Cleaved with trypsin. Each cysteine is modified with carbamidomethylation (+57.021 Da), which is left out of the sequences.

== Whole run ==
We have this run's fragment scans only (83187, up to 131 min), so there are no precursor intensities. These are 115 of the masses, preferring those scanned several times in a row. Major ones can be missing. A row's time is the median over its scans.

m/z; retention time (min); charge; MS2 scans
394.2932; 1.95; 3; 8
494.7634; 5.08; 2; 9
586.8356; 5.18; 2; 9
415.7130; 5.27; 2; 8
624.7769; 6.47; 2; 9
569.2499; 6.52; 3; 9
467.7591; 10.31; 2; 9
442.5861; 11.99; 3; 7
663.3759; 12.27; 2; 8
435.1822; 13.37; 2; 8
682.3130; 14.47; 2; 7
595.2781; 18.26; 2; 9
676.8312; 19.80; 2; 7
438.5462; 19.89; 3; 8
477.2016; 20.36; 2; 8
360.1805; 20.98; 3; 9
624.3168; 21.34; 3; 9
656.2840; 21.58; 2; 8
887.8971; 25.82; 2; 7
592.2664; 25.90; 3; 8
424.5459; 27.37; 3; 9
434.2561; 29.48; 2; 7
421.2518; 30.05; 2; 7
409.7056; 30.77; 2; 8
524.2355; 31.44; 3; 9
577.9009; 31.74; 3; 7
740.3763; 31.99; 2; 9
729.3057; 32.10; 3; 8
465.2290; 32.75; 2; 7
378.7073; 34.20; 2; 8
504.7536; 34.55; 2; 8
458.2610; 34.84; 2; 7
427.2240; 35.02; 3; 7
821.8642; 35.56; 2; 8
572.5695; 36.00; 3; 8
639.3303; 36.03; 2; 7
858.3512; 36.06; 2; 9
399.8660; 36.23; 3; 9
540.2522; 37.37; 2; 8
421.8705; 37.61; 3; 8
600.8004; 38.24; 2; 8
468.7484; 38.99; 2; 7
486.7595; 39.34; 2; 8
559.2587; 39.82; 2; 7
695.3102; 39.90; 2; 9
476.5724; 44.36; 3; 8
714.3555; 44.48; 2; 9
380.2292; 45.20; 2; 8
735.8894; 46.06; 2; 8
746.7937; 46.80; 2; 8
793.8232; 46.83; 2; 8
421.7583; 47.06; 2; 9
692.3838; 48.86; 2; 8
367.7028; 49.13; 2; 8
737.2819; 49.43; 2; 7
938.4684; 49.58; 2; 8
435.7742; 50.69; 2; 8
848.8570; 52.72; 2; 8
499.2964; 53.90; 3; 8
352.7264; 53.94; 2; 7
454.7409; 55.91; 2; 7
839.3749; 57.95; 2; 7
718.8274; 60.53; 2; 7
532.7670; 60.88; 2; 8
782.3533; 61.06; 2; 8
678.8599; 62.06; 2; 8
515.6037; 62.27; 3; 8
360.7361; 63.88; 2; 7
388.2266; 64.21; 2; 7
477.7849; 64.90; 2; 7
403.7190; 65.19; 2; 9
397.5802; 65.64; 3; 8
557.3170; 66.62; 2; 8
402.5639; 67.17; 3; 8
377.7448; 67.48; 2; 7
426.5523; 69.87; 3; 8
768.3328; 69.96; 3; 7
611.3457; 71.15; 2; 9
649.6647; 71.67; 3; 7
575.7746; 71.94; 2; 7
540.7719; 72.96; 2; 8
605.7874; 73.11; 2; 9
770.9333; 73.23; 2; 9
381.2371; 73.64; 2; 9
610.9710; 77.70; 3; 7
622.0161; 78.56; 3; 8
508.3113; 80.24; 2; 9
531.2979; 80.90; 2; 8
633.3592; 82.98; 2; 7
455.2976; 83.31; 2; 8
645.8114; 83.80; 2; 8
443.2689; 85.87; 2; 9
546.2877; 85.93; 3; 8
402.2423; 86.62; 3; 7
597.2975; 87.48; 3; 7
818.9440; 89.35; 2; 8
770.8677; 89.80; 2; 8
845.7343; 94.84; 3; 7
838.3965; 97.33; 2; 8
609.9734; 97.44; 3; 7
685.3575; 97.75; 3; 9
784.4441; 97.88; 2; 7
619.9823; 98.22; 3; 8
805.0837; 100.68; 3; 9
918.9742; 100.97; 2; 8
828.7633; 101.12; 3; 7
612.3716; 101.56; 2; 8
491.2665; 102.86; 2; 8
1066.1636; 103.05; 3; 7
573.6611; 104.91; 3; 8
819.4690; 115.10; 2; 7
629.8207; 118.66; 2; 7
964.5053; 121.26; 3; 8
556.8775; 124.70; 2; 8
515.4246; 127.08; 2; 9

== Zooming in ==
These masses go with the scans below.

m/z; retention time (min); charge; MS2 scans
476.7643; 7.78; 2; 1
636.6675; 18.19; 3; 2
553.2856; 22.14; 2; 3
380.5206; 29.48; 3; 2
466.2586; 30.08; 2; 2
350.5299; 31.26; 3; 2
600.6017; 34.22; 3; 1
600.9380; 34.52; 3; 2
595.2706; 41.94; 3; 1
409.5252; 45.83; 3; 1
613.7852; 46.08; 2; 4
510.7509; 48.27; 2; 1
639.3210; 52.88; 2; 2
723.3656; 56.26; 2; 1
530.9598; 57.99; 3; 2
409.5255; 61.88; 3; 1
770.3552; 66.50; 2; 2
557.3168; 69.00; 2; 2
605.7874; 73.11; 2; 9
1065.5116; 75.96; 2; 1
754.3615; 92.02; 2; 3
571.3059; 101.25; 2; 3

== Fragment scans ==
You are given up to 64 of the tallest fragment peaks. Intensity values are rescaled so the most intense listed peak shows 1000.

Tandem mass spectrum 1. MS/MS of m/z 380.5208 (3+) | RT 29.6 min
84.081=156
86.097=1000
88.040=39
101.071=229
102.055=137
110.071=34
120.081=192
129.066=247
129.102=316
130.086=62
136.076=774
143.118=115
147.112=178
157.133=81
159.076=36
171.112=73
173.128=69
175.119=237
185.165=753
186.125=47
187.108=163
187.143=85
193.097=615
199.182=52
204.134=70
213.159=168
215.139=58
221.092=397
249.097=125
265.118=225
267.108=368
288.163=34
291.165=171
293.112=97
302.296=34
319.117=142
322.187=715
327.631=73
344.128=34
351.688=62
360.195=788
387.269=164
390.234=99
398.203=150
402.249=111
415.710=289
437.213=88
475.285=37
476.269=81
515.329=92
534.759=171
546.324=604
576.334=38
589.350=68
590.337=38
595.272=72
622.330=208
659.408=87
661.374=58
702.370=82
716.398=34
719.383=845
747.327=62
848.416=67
Peak identities:
175.119: y1 +R
322.187: y2 +F
437.213: y3 +D
622.330: y5 +GK
719.383: y6 +P
360.195: y6(2+)
534.759: y9(2+) +GYE
129.066: b2 +AG
415.710: y7-H2O(2+)
101.071: a2
398.203: internal PGKD
84.081: K-NH3 immonium
88.040: D immonium
102.055: E immonium
120.081: F immonium
136.076: Y immonium
Proposed peptides: {"AGYEPGKDFR": "99%"}

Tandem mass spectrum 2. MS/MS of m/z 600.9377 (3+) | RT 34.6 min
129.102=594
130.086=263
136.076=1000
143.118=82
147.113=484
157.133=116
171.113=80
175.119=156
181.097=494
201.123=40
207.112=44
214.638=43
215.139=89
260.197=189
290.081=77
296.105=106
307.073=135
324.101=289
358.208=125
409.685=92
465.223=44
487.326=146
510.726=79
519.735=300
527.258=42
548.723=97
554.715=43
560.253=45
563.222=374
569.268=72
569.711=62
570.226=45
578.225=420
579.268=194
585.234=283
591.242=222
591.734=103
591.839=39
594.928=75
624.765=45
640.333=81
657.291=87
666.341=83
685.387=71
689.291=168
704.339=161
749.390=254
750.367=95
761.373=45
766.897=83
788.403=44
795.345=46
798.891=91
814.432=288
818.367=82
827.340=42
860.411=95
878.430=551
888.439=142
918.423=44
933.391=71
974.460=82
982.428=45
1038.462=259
Peak identities:
147.113: y1 +K
818.367: y6
409.685: y6(2+)
933.391: y7 +D
548.723: y8(2+) +Y
704.339: b6
982.428: b8 +YD
560.253: b9(2+) +H
624.765: b10(2+) +E
689.291: b11(2+) +E
827.340: b13(2+) +FE
129.102: y1-H2O
130.086: y1-NH3
527.258: b5-CH4SO
918.423: b8-CH4SO
579.268: prec-CH4SO(3+)
594.928: prec-NH3(3+)
136.076: Y immonium
Proposed peptides: {"RM[+15.9949]TEGIYDHEEFEK isolated at M+1": "99%"}

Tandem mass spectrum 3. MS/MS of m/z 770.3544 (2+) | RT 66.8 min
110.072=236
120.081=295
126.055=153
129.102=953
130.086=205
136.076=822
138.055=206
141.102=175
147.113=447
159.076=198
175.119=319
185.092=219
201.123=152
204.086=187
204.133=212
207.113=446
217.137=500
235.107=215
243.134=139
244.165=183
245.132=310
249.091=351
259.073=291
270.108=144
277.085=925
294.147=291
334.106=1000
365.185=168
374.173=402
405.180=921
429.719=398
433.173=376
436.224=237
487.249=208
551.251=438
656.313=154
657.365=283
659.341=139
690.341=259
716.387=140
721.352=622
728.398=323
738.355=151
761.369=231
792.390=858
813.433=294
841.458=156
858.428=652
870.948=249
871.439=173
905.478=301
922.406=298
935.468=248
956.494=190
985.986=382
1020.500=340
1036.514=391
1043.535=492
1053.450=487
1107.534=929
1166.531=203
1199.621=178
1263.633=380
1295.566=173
Peak identities:
147.113: y1 +K
294.147: y2 +M[+15.9949]
365.185: y3 +A
436.224: y4 +A
551.251: y5 +D
721.352: y7 +GI
792.390: y8 +A
905.478: y9 +I
1020.500: y10 +D
1107.534: y11 +S
1263.633: y13 +GV
277.085: b2 +M[+15.9949]E
334.106: b3 +G
433.173: b4 +V
129.102: y1-H2O
130.086: y1-NH3
487.249: y5-CH4SO
728.398: y8-CH4SO
1043.535: y11-CH4SO
1199.621: y13-CH4SO
259.073: b2-H2O
270.108: b3-CH4SO
249.091: a2
405.180: a4
738.355: prec-CH4SO(2+)
Proposed peptides: {"M[+15.9949]EGVSDIAGIDAAM[+15.9949]K": "99%"}

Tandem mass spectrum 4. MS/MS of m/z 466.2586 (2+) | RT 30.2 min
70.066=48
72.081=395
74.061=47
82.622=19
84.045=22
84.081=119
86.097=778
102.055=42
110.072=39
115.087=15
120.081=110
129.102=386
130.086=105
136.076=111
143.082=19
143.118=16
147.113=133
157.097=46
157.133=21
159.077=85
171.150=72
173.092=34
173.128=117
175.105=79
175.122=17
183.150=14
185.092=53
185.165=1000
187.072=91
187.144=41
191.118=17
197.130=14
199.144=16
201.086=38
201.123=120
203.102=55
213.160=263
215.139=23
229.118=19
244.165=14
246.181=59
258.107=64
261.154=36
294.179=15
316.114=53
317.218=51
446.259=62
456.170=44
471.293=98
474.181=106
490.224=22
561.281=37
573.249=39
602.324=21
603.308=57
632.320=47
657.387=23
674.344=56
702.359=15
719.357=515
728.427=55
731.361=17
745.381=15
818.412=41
Peak identities:
147.113: y1 +K
246.181: y2 +V
317.218: y3 +A
446.259: y4 +E
561.281: y5 +D
632.320: y6 +A
719.357: y7 +S
213.160: b2 +LV
129.102: y1-H2O
130.086: y1-NH3
185.165: a2
159.077: internal SA
173.092: internal EA-CO
187.072: internal AD
201.086: internal EA
316.114: internal ADE
72.081: V immonium
84.045: E-H2O immonium
84.081: K-NH3 immonium
86.097: L/I immonium
102.055: E immonium
Proposed peptides: {"LVSADEAVK": "99%"}

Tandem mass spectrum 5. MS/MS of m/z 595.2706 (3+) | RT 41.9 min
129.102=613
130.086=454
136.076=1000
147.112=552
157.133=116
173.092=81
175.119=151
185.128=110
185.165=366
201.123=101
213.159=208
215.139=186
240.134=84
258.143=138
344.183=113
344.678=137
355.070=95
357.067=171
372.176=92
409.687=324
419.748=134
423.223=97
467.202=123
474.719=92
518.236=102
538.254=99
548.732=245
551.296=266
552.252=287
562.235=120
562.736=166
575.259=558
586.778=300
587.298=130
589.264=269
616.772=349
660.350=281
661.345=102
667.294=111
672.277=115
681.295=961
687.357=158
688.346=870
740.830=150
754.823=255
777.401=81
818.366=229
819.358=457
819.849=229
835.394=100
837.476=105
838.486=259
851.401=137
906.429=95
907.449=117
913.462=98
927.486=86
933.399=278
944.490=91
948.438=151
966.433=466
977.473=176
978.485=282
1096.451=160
Peak identities:
147.112: y1 +K
423.223: y3 +FE
818.366: y6 +HEE
409.687: y6(2+)
933.399: y7 +D
467.202: y7(2+)
1096.451: y8 +Y
548.732: y8(2+)
518.236: b4
575.259: b5 +G
688.346: b6 +I
344.678: b6(2+)
851.401: b7 +Y
966.433: b8 +D
552.252: b9(2+) +H
616.772: b10(2+) +E
681.295: b11(2+) +E
754.823: b12(2+) +F
819.358: b13(2+) +E
129.102: y1-H2O
130.086: y1-NH3
258.143: y2-H2O
372.176: b3-NH3
948.438: b8-H2O
474.719: b8-H2O(2+)
672.277: b11-H2O(2+)
660.350: a6
589.264: prec-H2O(3+)
136.076: Y immonium
Proposed peptides: {"RMTEGIYDHEEFEK": "99%"}

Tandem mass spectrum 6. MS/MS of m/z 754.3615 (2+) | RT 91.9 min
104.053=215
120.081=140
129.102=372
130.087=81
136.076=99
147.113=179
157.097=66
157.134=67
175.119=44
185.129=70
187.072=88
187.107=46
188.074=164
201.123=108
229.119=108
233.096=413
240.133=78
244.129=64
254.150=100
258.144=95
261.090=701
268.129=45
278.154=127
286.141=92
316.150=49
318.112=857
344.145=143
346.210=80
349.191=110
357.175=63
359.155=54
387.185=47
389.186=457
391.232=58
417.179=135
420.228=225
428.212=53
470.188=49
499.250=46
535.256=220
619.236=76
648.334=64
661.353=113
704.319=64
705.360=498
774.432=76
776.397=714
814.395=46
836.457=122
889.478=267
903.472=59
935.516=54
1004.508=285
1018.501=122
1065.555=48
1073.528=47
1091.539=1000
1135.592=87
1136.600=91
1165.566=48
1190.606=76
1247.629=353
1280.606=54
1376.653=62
Peak identities:
147.113: y1 +K
278.154: y2 +M
349.191: y3 +A
420.228: y4 +A
535.256: y5 +D
648.334: y6 +I
705.360: y7 +G
776.397: y8 +A
889.478: y9 +I
1004.508: y10 +D
1091.539: y11 +S
1190.606: y12 +V
1247.629: y13 +G
261.090: b2 +ME
318.112: b3 +G
417.179: b4 +V
619.236: b6 +SD
129.102: y1-H2O
130.087: y1-NH3
1073.528: y11-H2O
233.096: a2
389.186: a4
157.097: internal GV
157.134: internal IA-CO
185.129: internal IA
187.072: internal EG
187.107: internal VS
244.129: internal GVS
268.129: internal EGV-H2O
286.141: internal EGV
316.150: internal SDI
357.175: internal DIAG
359.155: internal GVSD
387.185: internal SDIA
104.053: M immonium
Proposed peptides: {"MEGVSDIAGIDAAMK": "99%"}
Likely also present: LDDFDELSEVAQK/2 at m/z 754.86, with b2 229.119, b3 344.145, y3 346.210, y6 661.353, y7 774.432, y8 903.472, y9 1018.501, y10 1165.566, y11 1280.606

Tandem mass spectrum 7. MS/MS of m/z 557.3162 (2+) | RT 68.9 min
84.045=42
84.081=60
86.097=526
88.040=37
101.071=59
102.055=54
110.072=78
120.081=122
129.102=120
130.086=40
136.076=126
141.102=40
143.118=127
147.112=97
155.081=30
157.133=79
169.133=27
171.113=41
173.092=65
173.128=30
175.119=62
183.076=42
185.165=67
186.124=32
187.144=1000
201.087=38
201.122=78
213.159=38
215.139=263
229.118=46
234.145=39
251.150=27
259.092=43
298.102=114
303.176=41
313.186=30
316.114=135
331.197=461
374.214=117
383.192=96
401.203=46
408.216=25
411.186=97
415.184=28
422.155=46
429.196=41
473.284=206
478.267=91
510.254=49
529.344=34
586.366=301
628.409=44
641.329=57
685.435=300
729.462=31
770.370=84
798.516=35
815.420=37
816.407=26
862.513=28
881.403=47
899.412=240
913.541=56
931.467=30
Peak identities:
175.119: y1 +R
303.176: y3 +AG
374.214: y4 +A
473.284: y5 +V
586.366: y6 +I
685.435: y7 +V
798.516: y8 +I
913.541: y9 +D
201.087: b2 +EA
316.114: b3 +D
429.196: b4 +I
183.076: b2-H2O
298.102: b3-H2O
411.186: b4-H2O
510.254: b5-H2O
102.055: a1
173.092: a2
401.203: a4
84.045: E-H2O immonium
86.097: L/I immonium
88.040: D immonium
Proposed peptides: {"EADIVIVAAGR": "99%"}
Likely also present: TLEEYFPSK/2 at m/z 557.28, with y1 147.112, b2 215.139, y2 234.145, y3 331.197, y4 478.267, y5 641.329, y6 770.370, y7 899.412

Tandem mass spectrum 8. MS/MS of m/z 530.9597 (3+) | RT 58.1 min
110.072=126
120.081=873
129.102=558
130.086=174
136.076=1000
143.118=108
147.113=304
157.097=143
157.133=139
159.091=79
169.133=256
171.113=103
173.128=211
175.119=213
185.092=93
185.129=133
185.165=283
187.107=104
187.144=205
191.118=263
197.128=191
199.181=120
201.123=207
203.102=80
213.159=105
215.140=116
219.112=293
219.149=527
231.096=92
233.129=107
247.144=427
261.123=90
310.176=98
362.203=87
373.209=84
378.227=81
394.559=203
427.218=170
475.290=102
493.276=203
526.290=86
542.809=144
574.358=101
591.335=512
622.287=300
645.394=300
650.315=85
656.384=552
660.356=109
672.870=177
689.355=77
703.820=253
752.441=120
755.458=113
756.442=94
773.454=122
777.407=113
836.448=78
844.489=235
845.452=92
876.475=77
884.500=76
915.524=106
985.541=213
Peak identities:
175.119: y1 +R
656.384: y7
755.458: y8 +V
378.227: y8(2+)
884.500: y9 +E
985.541: y10 +T
493.276: y10(2+)
542.809: y11(2+) +V
591.335: y12(2+) +P
394.559: y12(3+)
672.870: y13(2+) +Y
247.144: b2 +VF
219.149: a2
169.133: internal PV-CO
173.128: internal VT-CO
197.128: internal PV
201.123: internal VT
203.102: internal TE-CO
231.096: internal TE
233.129: internal YP-CO
261.123: internal YP
427.218: internal PVTE
526.290: internal PVTEV
120.081: F immonium
136.076: Y immonium
Proposed peptides: {"VFYPVTEVPAKGAGR": "99%"}

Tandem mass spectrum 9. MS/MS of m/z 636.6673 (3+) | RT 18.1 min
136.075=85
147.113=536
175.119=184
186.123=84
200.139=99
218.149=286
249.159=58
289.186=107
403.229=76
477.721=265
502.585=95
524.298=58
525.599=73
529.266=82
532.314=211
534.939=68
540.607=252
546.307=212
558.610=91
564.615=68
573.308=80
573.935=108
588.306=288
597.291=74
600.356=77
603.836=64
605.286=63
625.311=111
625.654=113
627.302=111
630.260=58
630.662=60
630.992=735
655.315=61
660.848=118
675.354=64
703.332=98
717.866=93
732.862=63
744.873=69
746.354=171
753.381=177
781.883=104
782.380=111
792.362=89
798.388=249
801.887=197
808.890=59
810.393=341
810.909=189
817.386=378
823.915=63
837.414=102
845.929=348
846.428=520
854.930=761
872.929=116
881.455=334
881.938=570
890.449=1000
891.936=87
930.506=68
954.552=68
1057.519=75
Peak identities:
147.113: y1 +K
218.149: y2 +A
289.186: y3 +A
403.229: y4 +N
588.306: y6 +NA
703.332: y7 +D
817.386: y8 +N
477.721: y9(2+) +H
732.862: y14(2+)
798.388: y15(2+) +M
854.930: y16(2+) +L
890.449: y17(2+) +A
200.139: b2 +KA
600.356: b5 +LMR
954.552: b9
546.307: b10(2+) +H
660.848: b12(2+) +ND
717.866: b13(2+) +N
753.381: b14(2+) +A
810.393: b15(2+) +N
845.929: b16(2+) +A
881.455: b17(2+) +A
597.291: y12-H2O(2+)
846.428: y16-NH3(2+)
881.938: y17-NH3(2+)
744.873: b14-NH3(2+)
801.887: b15-NH3(2+)
837.414: b16-NH3(2+)
872.929: b17-NH3(2+)
630.662: prec-H2O(3+)
630.992: prec-NH3(3+)
Proposed peptides: {"KALMRPIGSHNDNANAAK": "99%"}

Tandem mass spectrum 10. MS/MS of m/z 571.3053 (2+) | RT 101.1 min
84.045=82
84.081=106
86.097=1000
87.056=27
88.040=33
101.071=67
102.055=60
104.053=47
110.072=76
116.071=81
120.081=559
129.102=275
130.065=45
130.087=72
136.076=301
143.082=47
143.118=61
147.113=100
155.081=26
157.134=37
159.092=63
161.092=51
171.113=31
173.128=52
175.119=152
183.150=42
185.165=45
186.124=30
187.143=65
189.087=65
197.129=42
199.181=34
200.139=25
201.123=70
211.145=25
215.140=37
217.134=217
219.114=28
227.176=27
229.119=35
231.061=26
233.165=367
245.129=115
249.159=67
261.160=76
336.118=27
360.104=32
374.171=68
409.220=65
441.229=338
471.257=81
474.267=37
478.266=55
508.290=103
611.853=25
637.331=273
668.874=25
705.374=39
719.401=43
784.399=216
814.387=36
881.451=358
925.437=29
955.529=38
Peak identities:
175.119: y1 +R
409.220: y3 +YA
508.290: y4 +V
637.331: y5 +E
784.399: y6 +F
881.451: y7 +P
441.229: y7(2+)
261.160: b2 +FL
233.165: a2
183.150: internal LP-CO
201.123: internal EV-CO
211.145: internal LP
217.134: internal PF-CO
229.119: internal EV
245.129: internal PF
374.171: internal PFE
84.045: E-H2O immonium
86.097: L/I immonium
102.055: E immonium
120.081: F immonium
136.076: Y immonium
Proposed peptides: {"FLPFEVYAR": "99%"}

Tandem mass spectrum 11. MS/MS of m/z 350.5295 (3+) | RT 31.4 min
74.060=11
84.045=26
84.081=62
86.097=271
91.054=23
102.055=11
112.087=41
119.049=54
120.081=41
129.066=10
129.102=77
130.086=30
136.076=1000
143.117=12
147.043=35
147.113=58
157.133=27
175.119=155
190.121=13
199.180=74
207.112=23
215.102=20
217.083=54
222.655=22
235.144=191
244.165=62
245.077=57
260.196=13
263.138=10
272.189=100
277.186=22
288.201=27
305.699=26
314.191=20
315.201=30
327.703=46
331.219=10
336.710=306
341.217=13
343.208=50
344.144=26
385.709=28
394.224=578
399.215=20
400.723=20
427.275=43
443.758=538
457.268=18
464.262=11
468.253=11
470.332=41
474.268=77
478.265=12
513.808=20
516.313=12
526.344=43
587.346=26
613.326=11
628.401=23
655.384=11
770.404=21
Peak identities:
175.119: y1 +R
331.219: y2 +R
222.655: y3(2+) +I
272.189: y4(2+) +V
336.710: y5(2+) +E
394.224: y6(2+) +D
443.758: y7(2+) +V
263.138: b2 +YV
314.191: y2-NH3
427.275: y3-NH3
526.344: y4-NH3
655.384: y5-NH3
327.703: y5-H2O(2+)
385.709: y6-NH3(2+)
235.144: a2
215.102: internal VD
217.083: internal DE-CO
245.077: internal DE
344.144: internal VDE
84.045: E-H2O immonium
86.097: L/I immonium
102.055: E immonium
112.087: R-NH3 immonium
136.076: Y immonium
Proposed peptides: {"YVDEVIRR": "99%"}

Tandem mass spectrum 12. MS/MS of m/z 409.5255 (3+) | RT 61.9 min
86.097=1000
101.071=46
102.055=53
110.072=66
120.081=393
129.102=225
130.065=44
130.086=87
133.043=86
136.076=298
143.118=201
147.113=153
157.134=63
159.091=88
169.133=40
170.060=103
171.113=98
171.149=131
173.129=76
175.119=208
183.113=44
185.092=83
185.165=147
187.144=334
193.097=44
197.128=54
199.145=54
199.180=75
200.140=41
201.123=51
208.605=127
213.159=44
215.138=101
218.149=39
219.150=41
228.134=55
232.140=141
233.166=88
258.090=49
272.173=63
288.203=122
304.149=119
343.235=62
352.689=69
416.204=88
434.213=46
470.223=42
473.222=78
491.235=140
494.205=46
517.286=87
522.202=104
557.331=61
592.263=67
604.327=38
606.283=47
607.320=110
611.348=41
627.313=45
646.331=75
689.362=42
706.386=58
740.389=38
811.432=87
Peak identities:
175.119: y1 +R
232.140: y2 +G
434.213: y3 +W[+15.9949]
491.235: y4 +G
522.202: b4
416.204: y3-H2O
473.222: y4-H2O
171.113: a2
494.205: a4
86.097: L/I immonium
133.043: C(cam) immonium
136.076: Y immonium
159.091: W immonium
Proposed peptides: {"TPCYITGW[+15.9949]GR": "75%"}

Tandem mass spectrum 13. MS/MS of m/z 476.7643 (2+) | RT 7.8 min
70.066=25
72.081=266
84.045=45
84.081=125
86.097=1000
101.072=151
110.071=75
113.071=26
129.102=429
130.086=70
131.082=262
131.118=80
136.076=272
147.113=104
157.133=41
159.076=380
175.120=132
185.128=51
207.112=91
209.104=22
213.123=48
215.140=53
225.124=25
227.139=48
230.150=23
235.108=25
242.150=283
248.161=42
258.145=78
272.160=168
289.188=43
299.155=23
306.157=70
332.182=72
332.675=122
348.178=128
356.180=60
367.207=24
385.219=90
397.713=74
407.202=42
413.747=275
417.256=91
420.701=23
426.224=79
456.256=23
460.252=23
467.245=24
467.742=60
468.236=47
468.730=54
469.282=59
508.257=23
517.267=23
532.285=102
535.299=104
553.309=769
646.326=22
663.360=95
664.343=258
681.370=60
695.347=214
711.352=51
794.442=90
Peak identities:
147.113: y1 +K
248.161: y2 +T
385.219: y3 +H
456.256: y4 +A
553.309: y5 +P
681.370: y6 +Q
159.076: b2 +SA
272.160: b3 +I
129.102: y1-H2O
130.086: y1-NH3
230.150: y2-H2O
367.207: y3-H2O
535.299: y5-H2O
663.360: y6-H2O
664.343: y6-NH3
332.182: y6-H2O(2+)
332.675: y6-NH3(2+)
131.082: a2
157.133: internal AI-CO
185.128: internal AI
209.104: internal AH
242.150: internal IQ
306.157: internal PAH
407.202: internal PAHT
70.066: P immonium
84.045: Q-NH3 immonium
84.081: K-NH3 immonium
86.097: L/I immonium
101.072: Q immonium
110.071: H immonium
Proposed peptides: {"SAIQPAHTK": "99%"}

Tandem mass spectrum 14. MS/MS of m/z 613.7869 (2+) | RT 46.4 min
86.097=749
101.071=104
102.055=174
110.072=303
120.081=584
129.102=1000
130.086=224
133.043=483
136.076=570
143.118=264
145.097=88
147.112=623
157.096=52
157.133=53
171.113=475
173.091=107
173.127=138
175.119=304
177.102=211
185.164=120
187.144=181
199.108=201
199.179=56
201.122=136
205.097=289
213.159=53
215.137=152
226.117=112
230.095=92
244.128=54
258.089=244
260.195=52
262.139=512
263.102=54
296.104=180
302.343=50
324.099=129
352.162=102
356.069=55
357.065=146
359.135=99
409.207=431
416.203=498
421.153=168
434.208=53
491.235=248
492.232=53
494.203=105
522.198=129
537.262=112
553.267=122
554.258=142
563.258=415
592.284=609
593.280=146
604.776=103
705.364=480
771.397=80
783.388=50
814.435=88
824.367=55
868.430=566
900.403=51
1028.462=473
Peak identities:
175.119: y1 +R
434.208: y3 +W[+15.9949]G
491.235: y4 +G
592.284: y5 +T
705.364: y6 +I
868.430: y7 +Y
1028.462: y8 +C
563.258: y9(2+) +P
199.108: b2 +TP
359.135: b3 +C
522.198: b4 +Y
416.203: y3-H2O
554.258: y9-H2O(2+)
171.113: a2
494.203: a4
604.776: prec-H2O(2+)
421.153: internal PCY
86.097: L/I immonium
133.043: C(cam) immonium
136.076: Y immonium
Proposed peptides: {"TPCYITGW[+15.9949]GR": "70%"}

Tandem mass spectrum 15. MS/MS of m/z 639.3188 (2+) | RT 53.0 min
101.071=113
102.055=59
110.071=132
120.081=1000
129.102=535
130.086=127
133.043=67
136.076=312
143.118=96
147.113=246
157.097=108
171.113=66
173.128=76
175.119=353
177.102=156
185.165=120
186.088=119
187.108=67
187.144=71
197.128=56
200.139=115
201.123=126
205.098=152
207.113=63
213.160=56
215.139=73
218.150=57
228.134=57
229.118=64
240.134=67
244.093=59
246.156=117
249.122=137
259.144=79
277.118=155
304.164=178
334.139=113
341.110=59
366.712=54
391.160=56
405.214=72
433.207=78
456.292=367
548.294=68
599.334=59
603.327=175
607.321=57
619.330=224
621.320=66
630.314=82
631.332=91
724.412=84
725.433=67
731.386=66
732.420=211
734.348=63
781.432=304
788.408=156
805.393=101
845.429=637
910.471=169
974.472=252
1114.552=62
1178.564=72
Peak identities:
175.119: y1 +R
246.156: y2 +A
456.292: y4 +PL
603.327: y5 +M[+15.9949]
731.386: y6 +Q
788.408: y7 +G
845.429: y8 +G
974.472: y9 +E
1178.564: y11 +GF
157.097: b2 +VG
304.164: b3 +F
433.207: b4 +E
724.412: y7-CH4SO
781.432: y8-CH4SO
910.471: y9-CH4SO
129.102: a2
405.214: a4
607.321: prec-CH4SO(2+)
630.314: prec-H2O(2+)
177.102: internal GF-CO
186.088: internal GQ
205.098: internal GF
244.093: internal EGG
249.122: internal FE-CO
277.118: internal FE
334.139: internal GFE
391.160: internal GFEG
101.071: Q immonium
102.055: E immonium
120.081: F immonium
Proposed peptides: {"VGFEGGQM[+15.9949]PLAR": "99%"}

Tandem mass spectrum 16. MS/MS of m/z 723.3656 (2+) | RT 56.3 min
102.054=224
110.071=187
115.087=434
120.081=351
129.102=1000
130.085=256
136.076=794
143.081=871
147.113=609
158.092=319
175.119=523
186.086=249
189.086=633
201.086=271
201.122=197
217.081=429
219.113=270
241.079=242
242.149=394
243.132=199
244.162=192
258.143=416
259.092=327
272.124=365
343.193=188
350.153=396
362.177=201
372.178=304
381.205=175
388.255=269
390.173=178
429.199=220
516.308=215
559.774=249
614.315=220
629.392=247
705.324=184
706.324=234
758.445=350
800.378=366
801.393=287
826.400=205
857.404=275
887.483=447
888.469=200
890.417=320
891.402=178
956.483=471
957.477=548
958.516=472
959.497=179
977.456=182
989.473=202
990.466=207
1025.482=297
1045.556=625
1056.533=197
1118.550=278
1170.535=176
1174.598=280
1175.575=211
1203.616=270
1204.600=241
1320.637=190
Peak identities:
147.113: y1 +K
388.255: y4 +AAV
516.308: y5 +Q
629.392: y6 +L
758.445: y7 +E
887.483: y8 +E
958.516: y9 +A
1045.556: y10 +S
1174.598: y11 +E
143.081: b2 +AA
272.124: b3 +E
129.102: y1-H2O
130.085: y1-NH3
115.087: a2
242.149: internal AAV
372.178: internal EEL
102.054: E immonium
Proposed peptides: {"AAEESAEELQAAVK": "90%"}

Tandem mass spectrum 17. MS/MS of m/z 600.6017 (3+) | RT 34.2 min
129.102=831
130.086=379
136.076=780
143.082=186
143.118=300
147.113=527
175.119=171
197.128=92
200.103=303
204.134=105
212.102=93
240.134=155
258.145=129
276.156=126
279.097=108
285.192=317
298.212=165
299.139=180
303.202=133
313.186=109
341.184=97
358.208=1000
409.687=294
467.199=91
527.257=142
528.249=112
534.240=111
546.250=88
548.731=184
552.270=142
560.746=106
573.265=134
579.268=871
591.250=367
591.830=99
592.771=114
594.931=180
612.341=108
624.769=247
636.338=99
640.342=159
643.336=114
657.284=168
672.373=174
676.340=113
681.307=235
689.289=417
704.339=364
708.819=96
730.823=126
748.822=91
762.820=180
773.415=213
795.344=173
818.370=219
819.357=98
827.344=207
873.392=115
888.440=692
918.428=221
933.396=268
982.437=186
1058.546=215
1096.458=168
Compared with scan 5, the neutral mass is about 15.99 Da heavier. Recurring here: scan 5's y1, y6, y6(2+), y7, y7(2+), y8 and y8(2+). Moved by the same mass, divided by the ion's charge: that scan's b4 to 534.240, b5 to 591.250, b6 to 704.339, b8 to 982.437, b10(2+) to 624.769.
Peak identities:
147.113: y1 +K
276.156: y2 +E
552.270: y4 +EF
681.307: y5 +E
818.370: y6 +H
409.687: y6(2+)
933.396: y7 +D
467.199: y7(2+)
1096.458: y8 +Y
548.731: y8(2+)
748.822: y12(2+)
534.240: b4
591.250: b5 +G
704.339: b6 +I
982.437: b8 +YD
624.769: b10(2+) +HE
689.289: b11(2+) +E
762.820: b12(2+) +F
827.344: b13(2+) +E
129.102: y1-H2O
130.086: y1-NH3
258.145: y2-H2O
527.257: b5-CH4SO
640.342: b6-CH4SO
918.428: b8-CH4SO
676.340: a6
579.268: prec-CH4SO(3+)
594.931: prec-NH3(3+)
136.076: Y immonium
Proposed peptides: {"RM[+15.9949]TEGIYDHEEFEK": "99%"}

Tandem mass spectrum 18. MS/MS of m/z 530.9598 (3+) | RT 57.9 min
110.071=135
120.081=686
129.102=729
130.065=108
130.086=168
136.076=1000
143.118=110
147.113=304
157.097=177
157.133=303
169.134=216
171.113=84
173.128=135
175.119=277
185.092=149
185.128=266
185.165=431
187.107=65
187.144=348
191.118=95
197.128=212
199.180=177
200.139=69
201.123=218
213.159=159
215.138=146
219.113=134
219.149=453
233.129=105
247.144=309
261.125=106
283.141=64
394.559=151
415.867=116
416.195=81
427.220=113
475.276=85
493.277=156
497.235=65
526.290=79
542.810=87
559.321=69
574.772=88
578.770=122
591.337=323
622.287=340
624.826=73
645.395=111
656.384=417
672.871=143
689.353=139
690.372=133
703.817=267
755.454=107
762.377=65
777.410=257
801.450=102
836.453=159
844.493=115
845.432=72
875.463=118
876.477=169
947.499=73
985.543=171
The same precursor as scan 8 and at about the same time. Shared peaks include scan 8's y7, y8, y10, y10(2+), y11(2+), y12(2+), y12(3+) and y13(2+).
Peak identities:
175.119: y1 +R
656.384: y7
755.454: y8 +V
985.543: y10 +TE
493.277: y10(2+)
542.810: y11(2+) +V
591.337: y12(2+) +P
394.559: y12(3+)
672.871: y13(2+) +Y
247.144: b2 +VF
219.149: a2
427.220: internal PVTE
526.290: internal PVTEV
120.081: F immonium
136.076: Y immonium
Proposed peptides: {"VFYPVTEVPAKGAGR": "99%"}

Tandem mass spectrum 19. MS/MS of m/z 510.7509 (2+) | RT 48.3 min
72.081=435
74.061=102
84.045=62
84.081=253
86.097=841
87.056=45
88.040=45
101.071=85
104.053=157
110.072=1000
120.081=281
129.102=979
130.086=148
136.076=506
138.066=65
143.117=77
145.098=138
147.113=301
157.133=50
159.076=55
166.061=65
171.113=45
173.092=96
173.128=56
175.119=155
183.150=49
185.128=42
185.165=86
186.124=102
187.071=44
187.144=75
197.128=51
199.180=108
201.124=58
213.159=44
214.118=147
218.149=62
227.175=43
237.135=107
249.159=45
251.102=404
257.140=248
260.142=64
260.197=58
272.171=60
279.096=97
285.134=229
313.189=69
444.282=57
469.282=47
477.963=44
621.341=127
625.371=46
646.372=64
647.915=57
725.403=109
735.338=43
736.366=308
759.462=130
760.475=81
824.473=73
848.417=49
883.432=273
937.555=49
Peak identities:
175.119: y1 +R
621.341: y5
736.366: y6 +D
883.432: y7 +F
285.134: b2 +HF
257.140: a2
74.061: T immonium
86.097: L/I immonium
88.040: D immonium
104.053: M immonium
110.072: H immonium
120.081: F immonium
Proposed peptides: {"HFDMTLTR": "98%"}

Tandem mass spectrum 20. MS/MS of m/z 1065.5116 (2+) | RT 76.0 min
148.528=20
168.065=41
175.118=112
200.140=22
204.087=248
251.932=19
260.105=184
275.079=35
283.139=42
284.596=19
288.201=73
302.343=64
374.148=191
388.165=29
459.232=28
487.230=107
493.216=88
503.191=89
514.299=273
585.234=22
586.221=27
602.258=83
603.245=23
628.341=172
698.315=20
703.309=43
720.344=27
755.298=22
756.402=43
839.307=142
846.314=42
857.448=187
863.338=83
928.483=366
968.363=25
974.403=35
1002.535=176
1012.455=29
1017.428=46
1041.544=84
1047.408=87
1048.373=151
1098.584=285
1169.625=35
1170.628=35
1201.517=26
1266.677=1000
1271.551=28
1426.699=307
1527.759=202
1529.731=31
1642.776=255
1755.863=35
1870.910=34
Peak identities:
175.118: y1 +R
288.201: y2 +L
514.299: y4 +PE
628.341: y5 +N
756.402: y6 +Q
857.448: y7 +T
928.483: y8 +A
1098.584: y10 +GI
1169.625: y11 +A
1266.677: y12 +P
1426.699: y13 +C
1527.759: y14 +T
1642.776: y15 +D
1755.863: y16 +L
260.105: b2 +VC
374.148: b3 +N
487.230: b4 +L
602.258: b5 +D
703.309: b6 +T
863.338: b7 +C
1201.517: b11
585.234: b5-NH3
846.314: b7-NH3
275.079: internal CN
388.165: internal CNL
503.191: internal CNLD
1170.628: y11 13C
Proposed peptides: {"VCNLDTCPAGIATQNPELR isolated at M+1": "99%"}

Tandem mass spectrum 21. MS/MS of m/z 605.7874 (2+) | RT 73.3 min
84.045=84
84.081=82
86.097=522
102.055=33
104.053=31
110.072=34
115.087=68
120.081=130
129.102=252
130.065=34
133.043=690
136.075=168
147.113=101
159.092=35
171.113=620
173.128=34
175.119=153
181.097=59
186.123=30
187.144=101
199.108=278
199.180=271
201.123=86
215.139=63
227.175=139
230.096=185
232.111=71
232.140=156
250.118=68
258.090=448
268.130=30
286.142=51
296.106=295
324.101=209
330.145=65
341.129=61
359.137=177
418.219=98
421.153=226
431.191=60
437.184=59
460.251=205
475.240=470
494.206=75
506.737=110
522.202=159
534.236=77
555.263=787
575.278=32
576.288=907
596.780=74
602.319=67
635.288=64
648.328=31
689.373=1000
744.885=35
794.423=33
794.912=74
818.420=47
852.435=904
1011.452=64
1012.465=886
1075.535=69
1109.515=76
Peak identities:
175.119: y1 +R
232.140: y2 +G
418.219: y3 +W
475.240: y4 +G
576.288: y5 +T
689.373: y6 +I
852.435: y7 +Y
1012.465: y8 +C
506.737: y8(2+)
1109.515: y9 +P
555.263: y9(2+)
199.108: b2 +TP
359.137: b3 +C
522.202: b4 +Y
635.288: b5 +I
181.097: b2-H2O
341.129: b3-H2O
171.113: a2
494.206: a4
596.780: prec-H2O(2+)
187.144: internal IT-CO
215.139: internal IT
230.096: internal PC-CO
258.090: internal PC
296.106: internal CY-CO
324.101: internal CY
421.153: internal PCY
437.184: internal CYI
534.236: internal PCYI
86.097: L/I immonium
133.043: C(cam) immonium
136.075: Y immonium
159.092: W immonium
Proposed peptides: {"TPCYITGWGR": "99%"}

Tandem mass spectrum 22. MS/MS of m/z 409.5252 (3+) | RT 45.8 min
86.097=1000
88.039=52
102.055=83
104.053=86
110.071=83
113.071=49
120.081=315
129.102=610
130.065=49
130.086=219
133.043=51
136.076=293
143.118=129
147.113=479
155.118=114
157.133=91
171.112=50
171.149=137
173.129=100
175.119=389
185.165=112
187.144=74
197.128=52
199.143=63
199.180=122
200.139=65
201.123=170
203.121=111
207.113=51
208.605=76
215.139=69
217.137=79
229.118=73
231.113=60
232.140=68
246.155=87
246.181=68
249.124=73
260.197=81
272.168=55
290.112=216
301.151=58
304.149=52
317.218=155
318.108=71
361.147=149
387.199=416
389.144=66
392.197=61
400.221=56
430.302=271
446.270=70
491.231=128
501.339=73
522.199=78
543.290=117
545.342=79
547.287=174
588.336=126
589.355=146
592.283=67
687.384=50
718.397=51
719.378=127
Relative to scan 21, this peptide measures about 15.99 Da heavier. The peaks in common include that scan's b4, y1 and y2. Moved by the same mass: that scan's y4 to 491.231, y5 to 592.283.
Peak identities:
175.119: y1 +R
232.140: y2 +G
491.231: y4 +GW[+15.9949]
592.283: y5 +T
522.199: b4
171.112: a2
361.147: internal TGW[+15.9949]
86.097: L/I immonium
133.043: C(cam) immonium
136.076: Y immonium
Proposed peptides: {"TPCYITGW[+15.9949]GR": "60%"}

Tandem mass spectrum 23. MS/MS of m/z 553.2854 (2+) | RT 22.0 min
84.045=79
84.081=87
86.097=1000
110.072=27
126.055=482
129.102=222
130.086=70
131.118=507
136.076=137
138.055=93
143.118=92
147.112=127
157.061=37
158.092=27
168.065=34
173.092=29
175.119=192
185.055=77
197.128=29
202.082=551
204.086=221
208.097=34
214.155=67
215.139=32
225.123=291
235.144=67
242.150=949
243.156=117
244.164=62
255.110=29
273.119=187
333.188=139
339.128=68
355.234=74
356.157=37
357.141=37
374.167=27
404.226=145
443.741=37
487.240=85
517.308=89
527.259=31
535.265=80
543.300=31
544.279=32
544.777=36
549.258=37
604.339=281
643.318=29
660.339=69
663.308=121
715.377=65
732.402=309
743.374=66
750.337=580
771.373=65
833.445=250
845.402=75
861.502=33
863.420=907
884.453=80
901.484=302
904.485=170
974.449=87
Peak identities:
175.119: y1 +R
333.188: y3 +GT
404.226: y4 +A
517.308: y5 +L
604.339: y6 +S
732.402: y7 +Q
833.445: y8 +T
904.485: y9 +A
202.082: b2 +SN
273.119: b3 +A
374.167: b4 +T
158.092: y1-NH3
715.377: y7-NH3
443.741: y9-H2O(2+)
185.055: b2-NH3
255.110: b3-H2O
356.157: b4-H2O
357.141: b4-NH3
544.279: prec-H2O(2+)
242.150: internal LAG
84.045: Q-NH3 immonium
86.097: L/I immonium
544.777: prec-H2O(2+) 13C
Proposed peptides: {"SNATQSLAGTR": "99%"}

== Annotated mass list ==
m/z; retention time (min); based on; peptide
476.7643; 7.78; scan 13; SAIQPAHTK
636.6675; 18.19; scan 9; KALMRPIGSHNDNANAAK
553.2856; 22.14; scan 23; SNATQSLAGTR
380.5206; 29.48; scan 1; AGYEPGKDFR
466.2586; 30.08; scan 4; LVSADEAVK
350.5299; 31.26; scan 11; YVDEVIRR
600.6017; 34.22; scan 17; RM[+15.9949]TEGIYDHEEFEK
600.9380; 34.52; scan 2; RM[+15.9949]TEGIYDHEEFEK isolated at M+1
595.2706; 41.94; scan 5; RMTEGIYDHEEFEK
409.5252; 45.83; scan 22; TPCYITGW[+15.9949]GR (uncertain)
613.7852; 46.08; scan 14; TPCYITGW[+15.9949]GR (uncertain)
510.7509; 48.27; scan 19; HFDMTLTR
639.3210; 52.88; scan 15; VGFEGGQM[+15.9949]PLAR
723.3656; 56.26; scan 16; AAEESAEELQAAVK
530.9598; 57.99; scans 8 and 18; VFYPVTEVPAKGAGR
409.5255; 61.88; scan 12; TPCYITGW[+15.9949]GR (uncertain)
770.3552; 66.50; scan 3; M[+15.9949]EGVSDIAGIDAAM[+15.9949]K
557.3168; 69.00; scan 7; EADIVIVAAGR
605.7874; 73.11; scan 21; TPCYITGWGR
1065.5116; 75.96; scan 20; VCNLDTCPAGIATQNPELR isolated at M+1
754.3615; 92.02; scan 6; MEGVSDIAGIDAAMK
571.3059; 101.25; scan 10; FLPFEVYAR